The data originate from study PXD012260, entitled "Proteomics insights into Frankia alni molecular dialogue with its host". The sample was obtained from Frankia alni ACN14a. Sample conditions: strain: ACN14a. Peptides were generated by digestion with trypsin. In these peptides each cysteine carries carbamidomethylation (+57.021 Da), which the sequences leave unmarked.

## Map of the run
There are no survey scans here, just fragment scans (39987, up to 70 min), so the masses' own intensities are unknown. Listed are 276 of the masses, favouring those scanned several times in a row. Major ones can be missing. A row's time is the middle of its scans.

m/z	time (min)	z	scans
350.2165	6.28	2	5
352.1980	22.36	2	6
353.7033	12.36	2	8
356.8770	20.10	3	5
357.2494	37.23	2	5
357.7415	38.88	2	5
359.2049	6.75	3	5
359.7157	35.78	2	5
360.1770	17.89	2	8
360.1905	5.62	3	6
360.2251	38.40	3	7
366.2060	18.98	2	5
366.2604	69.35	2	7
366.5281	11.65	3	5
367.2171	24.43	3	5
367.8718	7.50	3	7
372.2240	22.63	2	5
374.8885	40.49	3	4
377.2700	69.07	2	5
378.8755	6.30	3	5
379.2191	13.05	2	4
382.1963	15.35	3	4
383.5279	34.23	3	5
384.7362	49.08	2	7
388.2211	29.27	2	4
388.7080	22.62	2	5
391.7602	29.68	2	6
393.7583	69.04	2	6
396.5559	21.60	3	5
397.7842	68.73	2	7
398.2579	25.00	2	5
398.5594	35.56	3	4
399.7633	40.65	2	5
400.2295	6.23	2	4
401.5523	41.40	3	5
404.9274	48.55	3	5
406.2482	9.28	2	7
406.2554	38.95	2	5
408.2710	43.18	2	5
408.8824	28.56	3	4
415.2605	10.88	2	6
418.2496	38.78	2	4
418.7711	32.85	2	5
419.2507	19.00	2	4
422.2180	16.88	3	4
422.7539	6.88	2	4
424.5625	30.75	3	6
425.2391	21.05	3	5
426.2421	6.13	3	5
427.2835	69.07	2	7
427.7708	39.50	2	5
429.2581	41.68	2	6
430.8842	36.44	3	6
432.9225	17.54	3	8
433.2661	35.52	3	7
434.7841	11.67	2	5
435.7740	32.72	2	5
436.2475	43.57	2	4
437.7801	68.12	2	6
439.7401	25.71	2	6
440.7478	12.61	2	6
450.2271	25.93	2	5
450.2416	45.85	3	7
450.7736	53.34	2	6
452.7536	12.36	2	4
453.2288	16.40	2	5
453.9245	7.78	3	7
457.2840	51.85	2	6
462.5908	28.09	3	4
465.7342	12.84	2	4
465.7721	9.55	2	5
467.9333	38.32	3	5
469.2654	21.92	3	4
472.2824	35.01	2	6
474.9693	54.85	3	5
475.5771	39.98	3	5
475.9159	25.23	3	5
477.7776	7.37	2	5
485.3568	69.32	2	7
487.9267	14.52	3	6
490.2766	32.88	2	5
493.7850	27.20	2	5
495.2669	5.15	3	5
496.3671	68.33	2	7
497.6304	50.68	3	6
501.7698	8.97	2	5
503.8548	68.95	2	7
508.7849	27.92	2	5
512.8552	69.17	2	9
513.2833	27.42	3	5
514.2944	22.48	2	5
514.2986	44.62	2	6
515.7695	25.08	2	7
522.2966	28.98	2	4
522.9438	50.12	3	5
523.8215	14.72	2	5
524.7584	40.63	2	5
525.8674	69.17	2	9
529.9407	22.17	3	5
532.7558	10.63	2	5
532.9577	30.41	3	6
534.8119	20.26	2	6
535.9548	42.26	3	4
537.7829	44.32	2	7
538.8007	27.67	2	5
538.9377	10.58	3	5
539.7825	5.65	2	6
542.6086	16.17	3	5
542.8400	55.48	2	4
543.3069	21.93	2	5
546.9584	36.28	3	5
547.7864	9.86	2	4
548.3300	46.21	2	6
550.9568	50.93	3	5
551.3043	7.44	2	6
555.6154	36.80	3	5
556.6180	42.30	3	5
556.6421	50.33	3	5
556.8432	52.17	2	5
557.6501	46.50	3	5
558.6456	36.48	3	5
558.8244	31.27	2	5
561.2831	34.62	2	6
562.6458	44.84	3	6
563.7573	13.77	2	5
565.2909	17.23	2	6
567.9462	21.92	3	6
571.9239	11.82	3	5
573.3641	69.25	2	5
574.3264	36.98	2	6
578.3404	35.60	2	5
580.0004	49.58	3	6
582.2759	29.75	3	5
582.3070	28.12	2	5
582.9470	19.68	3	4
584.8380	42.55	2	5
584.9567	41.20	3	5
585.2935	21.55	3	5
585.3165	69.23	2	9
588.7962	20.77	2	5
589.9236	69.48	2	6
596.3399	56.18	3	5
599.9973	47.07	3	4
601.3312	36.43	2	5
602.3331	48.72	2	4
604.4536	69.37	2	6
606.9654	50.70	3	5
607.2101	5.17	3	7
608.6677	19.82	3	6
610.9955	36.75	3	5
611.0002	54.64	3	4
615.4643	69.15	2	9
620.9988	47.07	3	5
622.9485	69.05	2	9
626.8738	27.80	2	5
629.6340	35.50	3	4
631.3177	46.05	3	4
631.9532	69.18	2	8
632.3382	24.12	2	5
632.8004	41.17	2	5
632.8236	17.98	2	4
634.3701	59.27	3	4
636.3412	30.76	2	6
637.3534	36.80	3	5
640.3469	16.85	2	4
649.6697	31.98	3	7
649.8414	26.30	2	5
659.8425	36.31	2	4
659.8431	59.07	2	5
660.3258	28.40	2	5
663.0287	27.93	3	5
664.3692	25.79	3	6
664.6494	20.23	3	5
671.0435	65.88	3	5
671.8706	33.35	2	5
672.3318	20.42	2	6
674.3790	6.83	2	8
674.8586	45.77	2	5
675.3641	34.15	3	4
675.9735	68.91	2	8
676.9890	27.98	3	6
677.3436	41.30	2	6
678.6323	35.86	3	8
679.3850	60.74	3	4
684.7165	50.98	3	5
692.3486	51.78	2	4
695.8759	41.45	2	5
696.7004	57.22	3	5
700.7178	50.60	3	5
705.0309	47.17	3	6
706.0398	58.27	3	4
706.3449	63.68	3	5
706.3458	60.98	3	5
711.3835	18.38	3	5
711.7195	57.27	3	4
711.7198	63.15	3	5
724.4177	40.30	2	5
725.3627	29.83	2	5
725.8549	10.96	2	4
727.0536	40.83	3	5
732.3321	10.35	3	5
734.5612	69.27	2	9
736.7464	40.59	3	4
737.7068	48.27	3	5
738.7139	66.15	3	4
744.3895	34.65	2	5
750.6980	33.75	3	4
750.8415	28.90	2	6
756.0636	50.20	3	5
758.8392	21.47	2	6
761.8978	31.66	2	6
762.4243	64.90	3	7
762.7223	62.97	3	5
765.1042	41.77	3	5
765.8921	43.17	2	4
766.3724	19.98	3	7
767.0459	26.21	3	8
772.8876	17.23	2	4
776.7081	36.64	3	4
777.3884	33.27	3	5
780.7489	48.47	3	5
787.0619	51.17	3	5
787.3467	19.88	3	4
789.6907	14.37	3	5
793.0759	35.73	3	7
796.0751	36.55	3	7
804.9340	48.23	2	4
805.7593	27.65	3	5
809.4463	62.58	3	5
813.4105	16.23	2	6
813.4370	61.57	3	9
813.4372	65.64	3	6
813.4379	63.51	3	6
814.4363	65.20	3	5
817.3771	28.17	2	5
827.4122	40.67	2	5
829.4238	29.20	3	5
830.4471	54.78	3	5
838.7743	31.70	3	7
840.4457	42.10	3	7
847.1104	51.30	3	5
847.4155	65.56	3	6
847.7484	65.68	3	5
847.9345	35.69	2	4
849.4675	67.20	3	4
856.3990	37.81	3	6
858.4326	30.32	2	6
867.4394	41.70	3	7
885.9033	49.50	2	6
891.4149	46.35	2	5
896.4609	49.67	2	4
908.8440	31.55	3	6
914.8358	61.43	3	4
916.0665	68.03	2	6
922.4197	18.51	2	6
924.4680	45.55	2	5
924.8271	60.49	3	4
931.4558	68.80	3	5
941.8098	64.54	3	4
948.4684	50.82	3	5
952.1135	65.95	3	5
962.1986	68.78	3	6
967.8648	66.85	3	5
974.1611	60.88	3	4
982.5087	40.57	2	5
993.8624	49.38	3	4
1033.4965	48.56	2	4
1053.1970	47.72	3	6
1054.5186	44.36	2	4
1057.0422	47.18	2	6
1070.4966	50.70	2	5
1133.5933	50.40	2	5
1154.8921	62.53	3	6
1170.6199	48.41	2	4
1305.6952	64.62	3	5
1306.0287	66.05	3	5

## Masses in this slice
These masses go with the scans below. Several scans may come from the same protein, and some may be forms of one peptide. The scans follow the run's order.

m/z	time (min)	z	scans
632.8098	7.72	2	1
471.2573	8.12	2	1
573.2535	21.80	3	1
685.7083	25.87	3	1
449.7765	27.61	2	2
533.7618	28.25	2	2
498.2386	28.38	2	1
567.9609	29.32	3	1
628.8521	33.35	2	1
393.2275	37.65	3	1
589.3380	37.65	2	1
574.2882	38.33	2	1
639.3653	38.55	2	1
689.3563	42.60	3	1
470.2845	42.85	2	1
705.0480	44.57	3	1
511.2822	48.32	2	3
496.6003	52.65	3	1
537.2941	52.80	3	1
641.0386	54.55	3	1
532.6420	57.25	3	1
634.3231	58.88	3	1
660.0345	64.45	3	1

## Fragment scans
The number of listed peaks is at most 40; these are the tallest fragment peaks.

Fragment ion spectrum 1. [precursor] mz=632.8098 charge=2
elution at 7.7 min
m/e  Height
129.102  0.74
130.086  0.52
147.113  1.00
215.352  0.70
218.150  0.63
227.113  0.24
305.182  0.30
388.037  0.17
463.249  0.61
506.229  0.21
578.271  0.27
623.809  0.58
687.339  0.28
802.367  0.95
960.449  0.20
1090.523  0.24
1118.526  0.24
Sequence: SRLTGGDDGTSAK (very likely)
Protein: Geranylgeranyl hydrogenase (FRAAL1169, Q0RRI8)
Ions assigned: y1-H2O 129.102, y1-NH3 130.086, y1 147.113, y2 218.150, b2-NH3 227.113, y3 305.182, y5 463.249, y6 578.271, precursor-H2O^2 623.809, b7 687.339, b8 802.367, b10 960.449, b12 1118.526

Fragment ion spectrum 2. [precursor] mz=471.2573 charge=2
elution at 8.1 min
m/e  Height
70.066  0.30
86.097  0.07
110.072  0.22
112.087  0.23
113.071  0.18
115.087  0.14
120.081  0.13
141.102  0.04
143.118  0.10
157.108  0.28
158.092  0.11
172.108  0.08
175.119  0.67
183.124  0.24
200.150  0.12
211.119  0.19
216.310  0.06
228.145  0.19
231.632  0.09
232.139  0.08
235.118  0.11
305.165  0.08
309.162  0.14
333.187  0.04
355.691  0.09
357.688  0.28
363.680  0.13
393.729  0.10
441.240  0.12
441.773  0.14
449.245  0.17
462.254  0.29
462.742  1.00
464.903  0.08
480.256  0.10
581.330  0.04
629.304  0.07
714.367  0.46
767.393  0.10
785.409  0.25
Sequence: RAPHFTGR (near certain)
Protein: Short chain 3-hydroxyacyl-CoA dehydrogenase / enoyl-CoA hydratase (FRAAL5547, Q0RED0)
Ions assigned: immonium P 70.066, immonium H 110.072, immonium R-NH3 112.087, immonium F 120.081, y1-H2O 157.108, y1-NH3 158.092, y1 175.119, a2 200.150, b2-NH3 211.119, b2 228.145, b4^2 231.632, y2 232.139, PH internal 235.118, b5^2 305.165, y5^2 309.162, y3 333.187, b6^2 355.691, y6^2 357.688, b4 462.254, precursor-NH3^2 462.742, y4 480.256, y6 714.367, b7 767.393, y7 785.409

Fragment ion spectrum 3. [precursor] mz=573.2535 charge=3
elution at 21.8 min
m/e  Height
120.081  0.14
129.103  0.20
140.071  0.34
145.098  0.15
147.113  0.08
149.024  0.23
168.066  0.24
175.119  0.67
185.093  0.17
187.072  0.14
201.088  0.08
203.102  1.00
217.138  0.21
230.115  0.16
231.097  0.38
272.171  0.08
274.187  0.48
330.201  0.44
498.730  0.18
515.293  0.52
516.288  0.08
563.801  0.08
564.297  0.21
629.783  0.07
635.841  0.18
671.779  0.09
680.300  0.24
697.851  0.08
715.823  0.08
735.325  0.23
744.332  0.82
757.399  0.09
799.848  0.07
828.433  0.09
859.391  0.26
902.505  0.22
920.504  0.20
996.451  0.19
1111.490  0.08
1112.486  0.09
Sequence: TEGATFDHDYYRDK (near certain)
Protein: EthD domain-containing protein (FRAAL5364, Q0REV7)
Ions assigned: immonium F 120.081, y1-H2O 129.103, y1 147.113, EG internal 187.072, a2 203.102, GAT internal 230.115, b2 231.097, y7^2 498.730, y9^2 629.783, y10-NH3^2 671.779, y10^2 680.300, y11^2 715.823, y12-H2O^2 735.325, y12^2 744.332, y13-H2O^2 799.848, y6 859.391, y7 996.451, y8 1111.490, y8 13C 1112.486

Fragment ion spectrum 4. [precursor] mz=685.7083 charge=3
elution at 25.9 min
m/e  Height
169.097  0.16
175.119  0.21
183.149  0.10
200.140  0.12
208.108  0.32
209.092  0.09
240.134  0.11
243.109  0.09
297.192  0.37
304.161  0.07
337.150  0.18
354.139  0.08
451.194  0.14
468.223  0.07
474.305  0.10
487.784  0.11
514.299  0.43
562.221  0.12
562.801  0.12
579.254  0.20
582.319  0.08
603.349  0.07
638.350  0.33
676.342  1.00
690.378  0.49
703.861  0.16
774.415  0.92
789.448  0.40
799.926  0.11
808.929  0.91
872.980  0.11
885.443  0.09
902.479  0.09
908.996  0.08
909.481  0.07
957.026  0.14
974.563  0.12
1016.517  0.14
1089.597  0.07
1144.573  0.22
Sequence: AAPAKPLTTDDGKVSEVVTR (near certain)
Protein: YncI copper-binding domain-containing protein (FRAAL0091, Q0RUG7)
Ions assigned: y1 175.119, b3 240.134, PAK internal 297.192, y4 474.305, y9^2 487.784, y5 603.349, y18^3 638.350, y6 690.378, y13^2 703.861, y7 789.448, y15-H2O^2 799.926, y15^2 808.929, y16^2 872.980, y18^2 957.026, y9 974.563, y10 1089.597
Apparently also in the isolation window: QPQNQPYPIER, charge 2, m/z 685.35; its peaks: y2 304.161, b4 468.223, y4 514.299, y6 774.415, y7 902.479, y8 1016.517, y9 1144.573

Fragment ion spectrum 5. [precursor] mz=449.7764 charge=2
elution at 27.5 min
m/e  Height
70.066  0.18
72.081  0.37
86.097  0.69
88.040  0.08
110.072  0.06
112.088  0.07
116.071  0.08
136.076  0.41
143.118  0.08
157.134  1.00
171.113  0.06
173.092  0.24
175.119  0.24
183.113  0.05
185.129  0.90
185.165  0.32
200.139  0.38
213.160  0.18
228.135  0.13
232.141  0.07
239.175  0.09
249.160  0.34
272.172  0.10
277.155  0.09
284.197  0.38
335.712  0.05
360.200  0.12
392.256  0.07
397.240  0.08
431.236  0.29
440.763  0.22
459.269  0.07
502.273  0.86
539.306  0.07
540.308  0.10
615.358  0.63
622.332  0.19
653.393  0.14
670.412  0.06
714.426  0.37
Sequence: AIVLAAQGR (near certain)
Protein: Short chain 3-hydroxyacyl-CoA dehydrogenase / enoyl-CoA hydratase (FRAAL5547, Q0RED0)
Ions assigned: immonium V 72.081, immonium L/I 86.097, immonium R-NH3 112.088, a2 157.134, y1 175.119, b2 185.129, IV-CO internal 185.165, IV internal 213.160, y2 232.141, b3 284.197, y3 360.200, y4 431.236, y5 502.273, y6 615.358, y7 714.426

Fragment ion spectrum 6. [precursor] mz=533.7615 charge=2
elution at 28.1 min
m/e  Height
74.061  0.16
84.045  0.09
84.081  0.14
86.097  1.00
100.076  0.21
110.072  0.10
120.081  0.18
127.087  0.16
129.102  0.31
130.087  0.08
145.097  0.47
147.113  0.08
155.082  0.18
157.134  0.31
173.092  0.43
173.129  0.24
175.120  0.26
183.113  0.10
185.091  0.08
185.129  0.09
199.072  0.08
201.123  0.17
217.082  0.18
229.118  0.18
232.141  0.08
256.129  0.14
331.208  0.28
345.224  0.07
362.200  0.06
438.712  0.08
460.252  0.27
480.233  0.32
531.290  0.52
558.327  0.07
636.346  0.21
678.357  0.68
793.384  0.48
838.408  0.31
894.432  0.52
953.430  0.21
Sequence: ATTDFAEGVR (near certain)
Protein: Short chain 3-hydroxyacyl-CoA dehydrogenase / enoyl-CoA hydratase (FRAAL5547, Q0RED0)
Ions assigned: immonium T 74.061, immonium E-H2O 84.045, immonium F 120.081, a2 145.097, b2-H2O 155.082, b2 173.092, y1 175.120, TD-H2O internal 199.072, TD internal 217.082, b3-H2O 256.129, y3 331.208, y8-H2O^2 438.712, y4 460.252, y5 531.290, y6 678.357, y7 793.384, y8 894.432
Apparently also in the isolation window: IDSDYQIGR, charge 2, m/z 533.76; its peaks: b2 229.118, y2 232.141, y3 345.224, y5 636.346, y7 838.408, y8 953.430

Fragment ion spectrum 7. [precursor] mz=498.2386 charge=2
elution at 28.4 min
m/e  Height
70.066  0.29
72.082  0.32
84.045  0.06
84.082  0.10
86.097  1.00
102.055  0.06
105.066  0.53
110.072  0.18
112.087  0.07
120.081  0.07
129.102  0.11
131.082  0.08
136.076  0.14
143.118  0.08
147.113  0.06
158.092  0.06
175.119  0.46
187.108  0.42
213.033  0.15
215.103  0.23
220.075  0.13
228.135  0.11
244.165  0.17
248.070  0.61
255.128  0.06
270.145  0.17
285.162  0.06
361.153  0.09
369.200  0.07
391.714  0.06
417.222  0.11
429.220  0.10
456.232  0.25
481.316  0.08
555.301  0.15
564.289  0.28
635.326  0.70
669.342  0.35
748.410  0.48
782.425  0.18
Sequence: SCIAFNAGR (near certain)
Protein: Uncharacterized protein (FRAAL2711, Q0RM95)
Ions assigned: immonium L/I 86.097, immonium R-NH3 112.087, immonium F 120.081, y1-NH3 158.092, y1 175.119, a2 220.075, b2 248.070, b3 361.153, y4 417.222, y5 564.289, y6 635.326, y7 748.410

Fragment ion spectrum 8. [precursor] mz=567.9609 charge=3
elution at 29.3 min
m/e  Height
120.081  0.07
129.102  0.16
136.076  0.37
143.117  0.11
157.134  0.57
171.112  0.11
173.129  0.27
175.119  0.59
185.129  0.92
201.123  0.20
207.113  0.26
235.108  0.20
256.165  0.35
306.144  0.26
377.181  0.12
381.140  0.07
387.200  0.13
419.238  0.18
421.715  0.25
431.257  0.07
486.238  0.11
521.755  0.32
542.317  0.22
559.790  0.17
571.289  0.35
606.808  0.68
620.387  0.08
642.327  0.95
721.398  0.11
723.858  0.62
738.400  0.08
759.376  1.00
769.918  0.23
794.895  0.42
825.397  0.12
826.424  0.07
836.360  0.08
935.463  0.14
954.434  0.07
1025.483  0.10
Sequence: LAAYAAVAEGAGNRPDR (near certain)
Protein: Uncharacterized protein (FRAAL2711, Q0RM95)
Ions assigned: immonium Y 136.076, AV-CO internal 143.117, a2 157.134, AV internal 171.112, y1 175.119, b2 185.129, AY-CO internal 207.113, AY internal 235.108, b3 256.165, AAY internal 306.144, AAYA internal 377.181, y3 387.200, y8^2 421.715, y9^2 486.238, y10^2 521.755, y11^2 571.289, y12^2 606.808, y13^2 642.327, y14^2 723.858, y15^2 759.376, y16^2 794.895, y8-NH3 825.397, y9-NH3 954.434, y10-NH3 1025.483

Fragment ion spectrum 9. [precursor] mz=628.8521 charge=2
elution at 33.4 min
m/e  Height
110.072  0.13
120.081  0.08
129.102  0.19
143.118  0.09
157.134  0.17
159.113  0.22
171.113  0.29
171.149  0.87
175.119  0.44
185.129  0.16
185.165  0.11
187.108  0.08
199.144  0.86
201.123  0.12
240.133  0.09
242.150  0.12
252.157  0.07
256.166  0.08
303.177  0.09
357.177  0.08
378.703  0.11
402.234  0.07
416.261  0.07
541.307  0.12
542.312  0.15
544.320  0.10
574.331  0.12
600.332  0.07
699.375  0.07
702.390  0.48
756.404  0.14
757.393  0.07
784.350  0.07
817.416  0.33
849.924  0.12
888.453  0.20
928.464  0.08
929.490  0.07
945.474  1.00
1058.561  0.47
Sequence: VVIGADGANSVVR (near certain)
Protein: Geranylgeranyl hydrogenase (FRAAL1169, Q0RRI8)
Ions assigned: IG-CO internal 143.118, SV-CO internal 159.113, IG internal 171.113, a2 171.149, y1 175.119, SV internal 187.108, b2 199.144, IGA internal 242.150, IGAD internal 357.177, y5 574.331, y7 702.390, y8 817.416, y9 888.453, y10 945.474, y11 1058.561

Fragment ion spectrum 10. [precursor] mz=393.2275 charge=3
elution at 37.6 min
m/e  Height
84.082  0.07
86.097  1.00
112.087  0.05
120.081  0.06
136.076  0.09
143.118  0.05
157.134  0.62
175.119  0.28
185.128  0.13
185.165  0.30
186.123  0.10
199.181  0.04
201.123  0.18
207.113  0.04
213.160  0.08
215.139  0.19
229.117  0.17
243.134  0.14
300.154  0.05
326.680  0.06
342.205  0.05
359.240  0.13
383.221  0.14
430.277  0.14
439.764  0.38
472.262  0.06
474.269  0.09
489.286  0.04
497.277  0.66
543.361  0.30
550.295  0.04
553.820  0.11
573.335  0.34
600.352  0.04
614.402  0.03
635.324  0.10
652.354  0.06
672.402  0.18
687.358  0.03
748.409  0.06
Sequence: ALDLLYTGRR (near certain)
Protein: Short chain 3-hydroxyacyl-CoA dehydrogenase / enoyl-CoA hydratase (FRAAL5547, Q0RED0)
Ions assigned: immonium L/I 86.097, immonium R-NH3 112.087, immonium Y 136.076, a2 157.134, y1 175.119, b2 185.128, LD-CO internal 201.123, LD internal 229.117, b3 300.154, y5^2 326.680, LDL internal 342.205, y6^2 383.221, y7^2 439.764, y4-NH3 472.262, y4 489.286, y8^2 497.277, y9^2 553.820, y5-NH3 635.324, y5 652.354, y6-NH3 748.409

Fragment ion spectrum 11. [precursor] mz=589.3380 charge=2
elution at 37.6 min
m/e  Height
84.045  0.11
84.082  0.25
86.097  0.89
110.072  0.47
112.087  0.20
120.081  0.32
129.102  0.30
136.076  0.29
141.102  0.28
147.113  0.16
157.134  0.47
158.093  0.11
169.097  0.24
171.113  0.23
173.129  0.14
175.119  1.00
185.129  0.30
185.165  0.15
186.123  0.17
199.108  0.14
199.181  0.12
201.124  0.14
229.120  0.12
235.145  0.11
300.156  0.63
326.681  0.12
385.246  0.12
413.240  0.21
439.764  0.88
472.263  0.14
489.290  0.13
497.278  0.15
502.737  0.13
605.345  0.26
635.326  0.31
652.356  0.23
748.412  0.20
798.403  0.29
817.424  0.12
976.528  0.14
Same neutral mass as scan 10, in a different charge state and at about the same time. The peaks in common include scan 10's b2, b3, y1, y4, y5, y5^2, y7^2 and y8^2.
Sequence: ALDLLYTGRR (near certain)
Protein: Short chain 3-hydroxyacyl-CoA dehydrogenase / enoyl-CoA hydratase (FRAAL5547, Q0RED0)
Ions assigned: immonium L/I 86.097, immonium R-NH3 112.087, immonium Y 136.076, a2 157.134, y1-NH3 158.093, y1 175.119, b2 185.129, LD-CO internal 201.124, LD internal 229.120, b3 300.156, y5^2 326.681, a4 385.246, b4 413.240, y7^2 439.764, y4-NH3 472.263, y4 489.290, y8^2 497.278, y5-NH3 635.326, y5 652.356, y6-NH3 748.412, y8-NH3 976.528

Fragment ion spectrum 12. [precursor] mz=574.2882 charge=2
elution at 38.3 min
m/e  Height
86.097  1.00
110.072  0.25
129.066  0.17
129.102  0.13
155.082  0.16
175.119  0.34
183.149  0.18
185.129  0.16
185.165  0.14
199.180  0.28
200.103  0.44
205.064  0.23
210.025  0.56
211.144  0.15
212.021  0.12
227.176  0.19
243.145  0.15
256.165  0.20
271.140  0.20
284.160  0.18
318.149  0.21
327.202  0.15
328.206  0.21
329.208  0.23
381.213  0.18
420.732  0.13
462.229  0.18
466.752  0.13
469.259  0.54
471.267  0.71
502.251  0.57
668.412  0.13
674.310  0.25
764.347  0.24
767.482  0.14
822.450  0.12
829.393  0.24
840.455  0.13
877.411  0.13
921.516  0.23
Sequence: AGAALFDPEEK (very likely)
Protein: Uncharacterized protein (FRAAL2711, Q0RM95)
Ions assigned: immonium L/I 86.097, b2 129.066, y1-H2O 129.102, b3 200.103, a4 243.145, AAL internal 256.165, b4 271.140, y4 502.251, y6 764.347
Apparently also in the isolation window: ILVADRVPPPA, charge 2, m/z 574.35; its peaks: b2 227.176, y3 284.160, y4 381.213, b6 668.412, b7 767.482, y8 822.450, y9 921.516

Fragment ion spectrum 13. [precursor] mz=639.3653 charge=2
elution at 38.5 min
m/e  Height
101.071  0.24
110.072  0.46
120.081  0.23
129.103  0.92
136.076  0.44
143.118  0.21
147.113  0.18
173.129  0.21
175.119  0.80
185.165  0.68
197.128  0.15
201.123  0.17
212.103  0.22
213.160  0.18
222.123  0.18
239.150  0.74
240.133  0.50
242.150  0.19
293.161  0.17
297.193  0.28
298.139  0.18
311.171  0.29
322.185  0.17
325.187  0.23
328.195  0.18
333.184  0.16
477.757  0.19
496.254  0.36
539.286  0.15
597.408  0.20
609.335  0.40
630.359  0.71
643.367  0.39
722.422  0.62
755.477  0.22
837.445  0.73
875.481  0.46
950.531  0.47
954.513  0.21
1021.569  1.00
Sequence: QKALDLLYTGR (near certain)
Protein: Short chain 3-hydroxyacyl-CoA dehydrogenase / enoyl-CoA hydratase (FRAAL5547, Q0RED0)
Ions assigned: a1 101.071, immonium Y 136.076, y1 175.119, b2-H2O 239.150, b2-NH3 240.133, b3-NH3 311.171, b3 328.195, y3 333.184, y4 496.254, b5-NH3 539.286, y5 609.335, precursor-H2O^2 630.359, y6 722.422, y7 837.445, y8 950.531, y9 1021.569

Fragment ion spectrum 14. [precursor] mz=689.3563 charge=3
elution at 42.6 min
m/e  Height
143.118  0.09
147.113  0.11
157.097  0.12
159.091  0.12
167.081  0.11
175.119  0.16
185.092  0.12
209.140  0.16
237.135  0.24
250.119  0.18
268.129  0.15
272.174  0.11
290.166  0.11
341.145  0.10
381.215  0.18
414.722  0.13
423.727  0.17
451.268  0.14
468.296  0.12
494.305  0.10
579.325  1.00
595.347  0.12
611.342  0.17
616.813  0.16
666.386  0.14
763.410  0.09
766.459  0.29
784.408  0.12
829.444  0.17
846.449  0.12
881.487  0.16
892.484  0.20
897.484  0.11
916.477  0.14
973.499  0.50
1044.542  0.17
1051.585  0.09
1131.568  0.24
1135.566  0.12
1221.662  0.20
Sequence: HVTLQPSTASAGSYATLSFK (near certain)
Protein: YncI copper-binding domain-containing protein (FRAAL0091, Q0RUG7)
Ions assigned: y1 147.113, PS-CO internal 157.097, PS-H2O internal 167.081, PS internal 185.092, a2 209.140, b2 237.135, b5^2 290.166, y3 381.215, b8-H2O^2 423.727, b4 451.268, b5 579.325, y5 595.347, y6 666.386, b7 763.410, y7 829.444, b8-H2O 846.449, y8 916.477, y9 973.499, y10 1044.542, y11 1131.568

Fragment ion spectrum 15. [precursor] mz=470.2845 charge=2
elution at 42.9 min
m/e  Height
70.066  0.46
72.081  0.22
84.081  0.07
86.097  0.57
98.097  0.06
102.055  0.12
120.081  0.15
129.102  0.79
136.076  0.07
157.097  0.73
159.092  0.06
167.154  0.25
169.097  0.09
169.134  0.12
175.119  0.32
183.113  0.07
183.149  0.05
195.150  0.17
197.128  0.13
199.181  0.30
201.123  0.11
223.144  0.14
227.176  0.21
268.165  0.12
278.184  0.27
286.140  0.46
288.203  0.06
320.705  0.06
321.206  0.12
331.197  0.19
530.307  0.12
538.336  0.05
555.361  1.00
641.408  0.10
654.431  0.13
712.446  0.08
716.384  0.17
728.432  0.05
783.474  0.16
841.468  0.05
Sequence: GVEVPAVLR (near certain)
Protein: tRNA (guanine-N(1)-)-methyltransferase (trmD, Q0RDP4)
Ions assigned: immonium P 70.066, immonium V 72.081, immonium L/I 86.097, immonium E 102.055, a2 129.102, b2 157.097, PA internal 169.097, VP-CO internal 169.134, y1 175.119, VP internal 197.128, VPA internal 268.165, y5^2 278.184, b3 286.140, y2 288.203, y5-NH3 538.336, y5 555.361, y6 654.431, y7 783.474

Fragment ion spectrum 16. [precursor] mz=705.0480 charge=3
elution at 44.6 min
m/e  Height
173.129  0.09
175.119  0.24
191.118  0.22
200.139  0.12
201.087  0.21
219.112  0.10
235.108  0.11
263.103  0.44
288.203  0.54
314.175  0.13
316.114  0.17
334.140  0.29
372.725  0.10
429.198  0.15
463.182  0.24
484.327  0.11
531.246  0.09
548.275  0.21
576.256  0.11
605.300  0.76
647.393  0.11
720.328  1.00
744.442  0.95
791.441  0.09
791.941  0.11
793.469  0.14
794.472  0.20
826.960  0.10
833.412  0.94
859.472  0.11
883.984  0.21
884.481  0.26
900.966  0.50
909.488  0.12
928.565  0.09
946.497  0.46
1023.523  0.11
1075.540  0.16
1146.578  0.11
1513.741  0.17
Sequence: FAQNAIRQPEVDPYVLPR (near certain)
Protein: Uncharacterized protein (FRAAL2711, Q0RM95)
Ions assigned: y1 175.119, a2 191.118, b2 219.112, y6^2 372.725, y4 484.327, y5 647.393, y6 744.442, y13^2 791.441, y13^2 13C 791.941, y14^2 826.960, y7 859.472, y15^2 883.984, y15^2 13C 884.481

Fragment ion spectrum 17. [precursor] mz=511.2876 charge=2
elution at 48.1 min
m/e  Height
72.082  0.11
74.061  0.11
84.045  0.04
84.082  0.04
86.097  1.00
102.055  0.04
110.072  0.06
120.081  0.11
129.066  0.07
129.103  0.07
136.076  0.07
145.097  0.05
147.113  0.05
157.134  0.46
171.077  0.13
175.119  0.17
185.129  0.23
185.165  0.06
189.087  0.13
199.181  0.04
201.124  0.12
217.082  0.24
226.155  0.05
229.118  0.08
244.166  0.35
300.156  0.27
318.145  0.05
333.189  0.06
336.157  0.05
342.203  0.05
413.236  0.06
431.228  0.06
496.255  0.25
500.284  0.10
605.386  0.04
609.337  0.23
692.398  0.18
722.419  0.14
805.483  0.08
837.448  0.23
Against scan 10, the neutral mass is about 156.10 Da lighter. Recurring here: that scan's b2, b3 and y1. Moved by the same mass: scan 10's y4 to 333.189 (y3 here), y5 to 496.255 (y4 here).
Sequence: ALDLLYTGR (near certain)
Protein: Short chain 3-hydroxyacyl-CoA dehydrogenase / enoyl-CoA hydratase (FRAAL5547, Q0RED0)
Ions assigned: immonium T 74.061, immonium L/I 86.097, immonium Y 136.076, a2 157.134, y1 175.119, b2 185.129, LD-CO internal 201.124, LD internal 229.118, b3 300.156, y3 333.189, LDL internal 342.203, b4 413.236, y4 496.255, y5 609.337, y6 722.419, y7 837.448

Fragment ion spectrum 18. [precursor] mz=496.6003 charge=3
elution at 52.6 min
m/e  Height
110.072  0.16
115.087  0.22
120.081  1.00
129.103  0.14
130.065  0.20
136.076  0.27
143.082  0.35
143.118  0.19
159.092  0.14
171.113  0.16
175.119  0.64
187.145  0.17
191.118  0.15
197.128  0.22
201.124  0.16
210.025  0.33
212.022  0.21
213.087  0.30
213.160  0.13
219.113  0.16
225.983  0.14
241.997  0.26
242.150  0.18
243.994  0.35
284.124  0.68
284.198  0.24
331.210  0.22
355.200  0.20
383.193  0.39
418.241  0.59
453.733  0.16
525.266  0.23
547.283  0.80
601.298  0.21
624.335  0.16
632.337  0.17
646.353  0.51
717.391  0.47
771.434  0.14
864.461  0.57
Sequence: AAVPDAVFAVESGVR (near certain)
Protein: Hydrolase (FRAAL6592, Q0RBH1)
Ions assigned: a2 115.087, immonium F 120.081, b2 143.082, AV-CO internal 143.118, AV internal 171.113, y1 175.119, FA-CO internal 191.118, VP internal 197.128, PD internal 213.087, FA internal 219.113, b3 242.150, PDA internal 284.124, y3 331.210, AVPD internal 383.193, y4 418.241, b6 525.266, y5 547.283, PDAVFA internal 601.298, b7 624.335, y6 646.353, y7 717.391, y8 864.461

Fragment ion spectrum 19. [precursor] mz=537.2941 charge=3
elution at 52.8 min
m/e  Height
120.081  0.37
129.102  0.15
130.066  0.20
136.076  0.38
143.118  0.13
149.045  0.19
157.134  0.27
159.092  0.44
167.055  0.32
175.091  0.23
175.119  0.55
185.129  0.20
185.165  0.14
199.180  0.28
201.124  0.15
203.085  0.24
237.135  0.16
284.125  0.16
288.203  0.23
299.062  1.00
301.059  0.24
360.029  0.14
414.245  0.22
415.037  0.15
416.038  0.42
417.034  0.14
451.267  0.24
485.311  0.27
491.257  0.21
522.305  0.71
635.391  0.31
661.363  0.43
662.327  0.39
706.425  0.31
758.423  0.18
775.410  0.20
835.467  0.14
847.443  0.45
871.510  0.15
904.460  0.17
Sequence: VHPVGDGLEALAYLR (near certain)
Protein: Response regulatory domain-containing protein (FRAAL2953, Q0RLK7)
Ions assigned: immonium Y 136.076, y1 175.119, b2 237.135, y2 288.203, y3 451.267, y4 522.305, y5 635.391, b7 662.327, y6 706.425, b8 775.410, y7 835.467, b9 904.460

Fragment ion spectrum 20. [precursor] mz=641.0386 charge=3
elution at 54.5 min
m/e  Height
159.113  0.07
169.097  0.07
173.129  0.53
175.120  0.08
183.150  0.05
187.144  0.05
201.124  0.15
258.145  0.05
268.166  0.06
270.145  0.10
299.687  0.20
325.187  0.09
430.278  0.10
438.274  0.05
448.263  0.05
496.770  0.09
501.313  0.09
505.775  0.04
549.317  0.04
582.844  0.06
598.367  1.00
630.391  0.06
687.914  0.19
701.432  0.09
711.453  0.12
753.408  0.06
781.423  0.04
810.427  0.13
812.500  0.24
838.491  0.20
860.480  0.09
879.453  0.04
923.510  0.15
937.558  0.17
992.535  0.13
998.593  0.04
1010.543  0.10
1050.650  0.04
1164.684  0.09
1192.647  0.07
Sequence: LGLHQGFGLSVTLPAVVGR (near certain)
Protein: Short chain 3-hydroxyacyl-CoA dehydrogenase / enoyl-CoA hydratase (FRAAL5547, Q0RED0)
Ions assigned: PA internal 169.097, y1 175.120, PAV internal 268.166, y6^2 299.687, y4 430.278, b10-H2O^2 496.770, y5 501.313, b10^2 505.775, b5 549.317, y6 598.367, y7 711.453, b7 753.408, b8 810.427, y8 812.500, b9 923.510, b10-H2O 992.535, y10 998.593, b10 1010.543, b12-H2O 1192.647
Apparently also in the isolation window: SLGSSNPINIVHATVAALR, charge 3, m/z 640.69; its peaks: b2 201.124, b3 258.145, y6 630.391, y7 701.432, y8 838.491, y9 937.558, y10 1050.650, y11 1164.684

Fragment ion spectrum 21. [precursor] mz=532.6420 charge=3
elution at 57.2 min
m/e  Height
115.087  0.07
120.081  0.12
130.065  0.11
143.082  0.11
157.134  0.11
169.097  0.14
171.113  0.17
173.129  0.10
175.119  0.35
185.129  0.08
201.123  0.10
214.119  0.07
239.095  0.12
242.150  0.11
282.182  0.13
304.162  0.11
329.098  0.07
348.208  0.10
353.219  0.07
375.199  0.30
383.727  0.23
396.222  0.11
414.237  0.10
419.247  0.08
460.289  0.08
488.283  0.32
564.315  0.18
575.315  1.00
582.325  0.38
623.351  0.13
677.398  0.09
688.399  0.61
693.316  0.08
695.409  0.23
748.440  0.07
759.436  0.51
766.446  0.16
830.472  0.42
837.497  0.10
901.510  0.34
Sequence: LGAATPAIAAALSLAER (near certain)
Protein: Uncharacterized protein (FRAAL2711, Q0RM95)
Ions assigned: AA-CO internal 115.087, AA internal 143.082, AI-CO internal 157.134, PA internal 169.097, b2 171.113, LS-CO internal 173.129, y1 175.119, AI internal 185.129, LS internal 201.123, AAA internal 214.119, b3 242.150, PAI internal 282.182, y2 304.162, PAIA internal 353.219, y3 375.199, b5-H2O 396.222, b5 414.237, y4 488.283, b7-H2O 564.315, y5 575.315, b7 582.325, b8-H2O 677.398, y6 688.399, b8 695.409, b9-H2O 748.440, y7 759.436, b9 766.446, y8 830.472, y9 901.510

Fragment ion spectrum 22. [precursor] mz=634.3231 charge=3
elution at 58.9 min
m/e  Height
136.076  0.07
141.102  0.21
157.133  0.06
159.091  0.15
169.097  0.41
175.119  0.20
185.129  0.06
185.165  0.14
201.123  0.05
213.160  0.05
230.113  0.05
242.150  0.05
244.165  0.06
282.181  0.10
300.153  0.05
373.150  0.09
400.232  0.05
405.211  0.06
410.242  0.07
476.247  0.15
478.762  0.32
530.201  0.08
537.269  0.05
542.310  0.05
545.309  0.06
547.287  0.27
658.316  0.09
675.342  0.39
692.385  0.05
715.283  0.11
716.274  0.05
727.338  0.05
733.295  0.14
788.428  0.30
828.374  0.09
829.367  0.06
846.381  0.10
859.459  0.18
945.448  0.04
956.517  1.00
Sequence: QTMWADLVPAIQAATER (near certain)
Protein: Short chain 3-hydroxyacyl-CoA dehydrogenase / enoyl-CoA hydratase (FRAAL5547, Q0RED0)
Ions assigned: PA-CO internal 141.102, AI-CO internal 157.133, immonium W 159.091, PA internal 169.097, y1 175.119, AI internal 185.129, LV-CO internal 185.165, LV internal 213.160, b2 230.113, IQ internal 242.150, PAI internal 282.181, ADL internal 300.153, WAD internal 373.150, y3 405.211, PAIQ internal 410.242, y4 476.247, y9^2 478.762, y5 547.287, y6-NH3 658.316, y6 675.342, b6-H2O 715.283, b6-NH3 716.274, b6 733.295, y7 788.428, b7-H2O 828.374, b7 846.381, y8 859.459, b8 945.448, y9 956.517

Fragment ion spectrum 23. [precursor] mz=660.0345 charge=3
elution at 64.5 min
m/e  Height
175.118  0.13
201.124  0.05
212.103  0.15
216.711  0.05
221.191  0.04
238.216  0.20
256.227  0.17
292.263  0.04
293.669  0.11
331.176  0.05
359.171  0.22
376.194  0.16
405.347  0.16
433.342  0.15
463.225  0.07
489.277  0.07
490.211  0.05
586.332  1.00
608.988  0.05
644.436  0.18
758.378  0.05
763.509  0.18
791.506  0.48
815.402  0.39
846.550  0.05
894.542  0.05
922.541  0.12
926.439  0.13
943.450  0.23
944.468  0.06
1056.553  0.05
Sequence: no confident match

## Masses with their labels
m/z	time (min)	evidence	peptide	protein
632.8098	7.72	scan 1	SRLTGGDDGTSAK	Geranylgeranyl hydrogenase (Q0RRI8)
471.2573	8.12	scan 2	RAPHFTGR	Short chain 3-hydroxyacyl-CoA dehydrogenase / enoyl-CoA hydratase (Q0RED0)
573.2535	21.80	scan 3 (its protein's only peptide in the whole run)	TEGATFDHDYYRDK	EthD domain-containing protein (Q0REV7) (rests on one peptide)
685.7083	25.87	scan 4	AAPAKPLTTDDGKVSEVVTR	YncI copper-binding domain-containing protein (Q0RUG7)
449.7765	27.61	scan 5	AIVLAAQGR	Short chain 3-hydroxyacyl-CoA dehydrogenase / enoyl-CoA hydratase (Q0RED0)
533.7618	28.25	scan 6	ATTDFAEGVR	Short chain 3-hydroxyacyl-CoA dehydrogenase / enoyl-CoA hydratase (Q0RED0)
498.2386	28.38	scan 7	SCIAFNAGR	Uncharacterized protein (Q0RM95)
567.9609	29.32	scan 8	LAAYAAVAEGAGNRPDR	Uncharacterized protein (Q0RM95)
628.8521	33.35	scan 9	VVIGADGANSVVR	Geranylgeranyl hydrogenase (Q0RRI8)
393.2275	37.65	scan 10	ALDLLYTGRR	Short chain 3-hydroxyacyl-CoA dehydrogenase / enoyl-CoA hydratase (Q0RED0)
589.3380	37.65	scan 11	ALDLLYTGRR	Short chain 3-hydroxyacyl-CoA dehydrogenase / enoyl-CoA hydratase (Q0RED0)
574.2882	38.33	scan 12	AGAALFDPEEK	Uncharacterized protein (Q0RM95)
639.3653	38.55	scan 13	QKALDLLYTGR	Short chain 3-hydroxyacyl-CoA dehydrogenase / enoyl-CoA hydratase (Q0RED0)
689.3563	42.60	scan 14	HVTLQPSTASAGSYATLSFK	YncI copper-binding domain-containing protein (Q0RUG7)
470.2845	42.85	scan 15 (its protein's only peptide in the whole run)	GVEVPAVLR	trmD (rests on one peptide)
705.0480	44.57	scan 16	FAQNAIRQPEVDPYVLPR	Uncharacterized protein (Q0RM95)
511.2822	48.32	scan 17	ALDLLYTGR	Short chain 3-hydroxyacyl-CoA dehydrogenase / enoyl-CoA hydratase (Q0RED0)
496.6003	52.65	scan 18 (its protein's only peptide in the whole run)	AAVPDAVFAVESGVR	Hydrolase (Q0RBH1) (rests on one peptide)
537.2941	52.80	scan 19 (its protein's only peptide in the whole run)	VHPVGDGLEALAYLR	Response regulatory domain-containing protein (Q0RLK7) (rests on one peptide)
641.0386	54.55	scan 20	LGLHQGFGLSVTLPAVVGR	Short chain 3-hydroxyacyl-CoA dehydrogenase / enoyl-CoA hydratase (Q0RED0)
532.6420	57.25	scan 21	LGAATPAIAAALSLAER	Uncharacterized protein (Q0RM95)
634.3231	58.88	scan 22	QTMWADLVPAIQAATER	Short chain 3-hydroxyacyl-CoA dehydrogenase / enoyl-CoA hydratase (Q0RED0)
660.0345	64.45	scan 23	no label	-

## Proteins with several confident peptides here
- Scans 1 and 9: 2 peptides of Geranylgeranyl hydrogenase (FRAAL1169, Q0RRI8). These scans cover residues 194-206 and 270-282 of its 441 residues.
- Scans 2, 5, 6, 10, 11, 13, 17, 20 and 22: 8 peptides of Short chain 3-hydroxyacyl-CoA dehydrogenase / enoyl-CoA hydratase (FRAAL5547, Q0RED0). These scans cover residues 52-60, 137-167, 212-228, 238-247 and 253-260 of its 260 residues.
- Scans 4 and 14: 2 peptides of YncI copper-binding domain-containing protein (FRAAL0091, Q0RUG7). These scans cover residues 6-25 and 66-85 of its 218 residues.
- Scans 7, 8, 12, 16 and 21: 5 peptides of Uncharacterized protein (FRAAL2711, Q0RM95). These scans cover residues 126-142, 257-265, 272-306 and 325-335 of its 439 residues.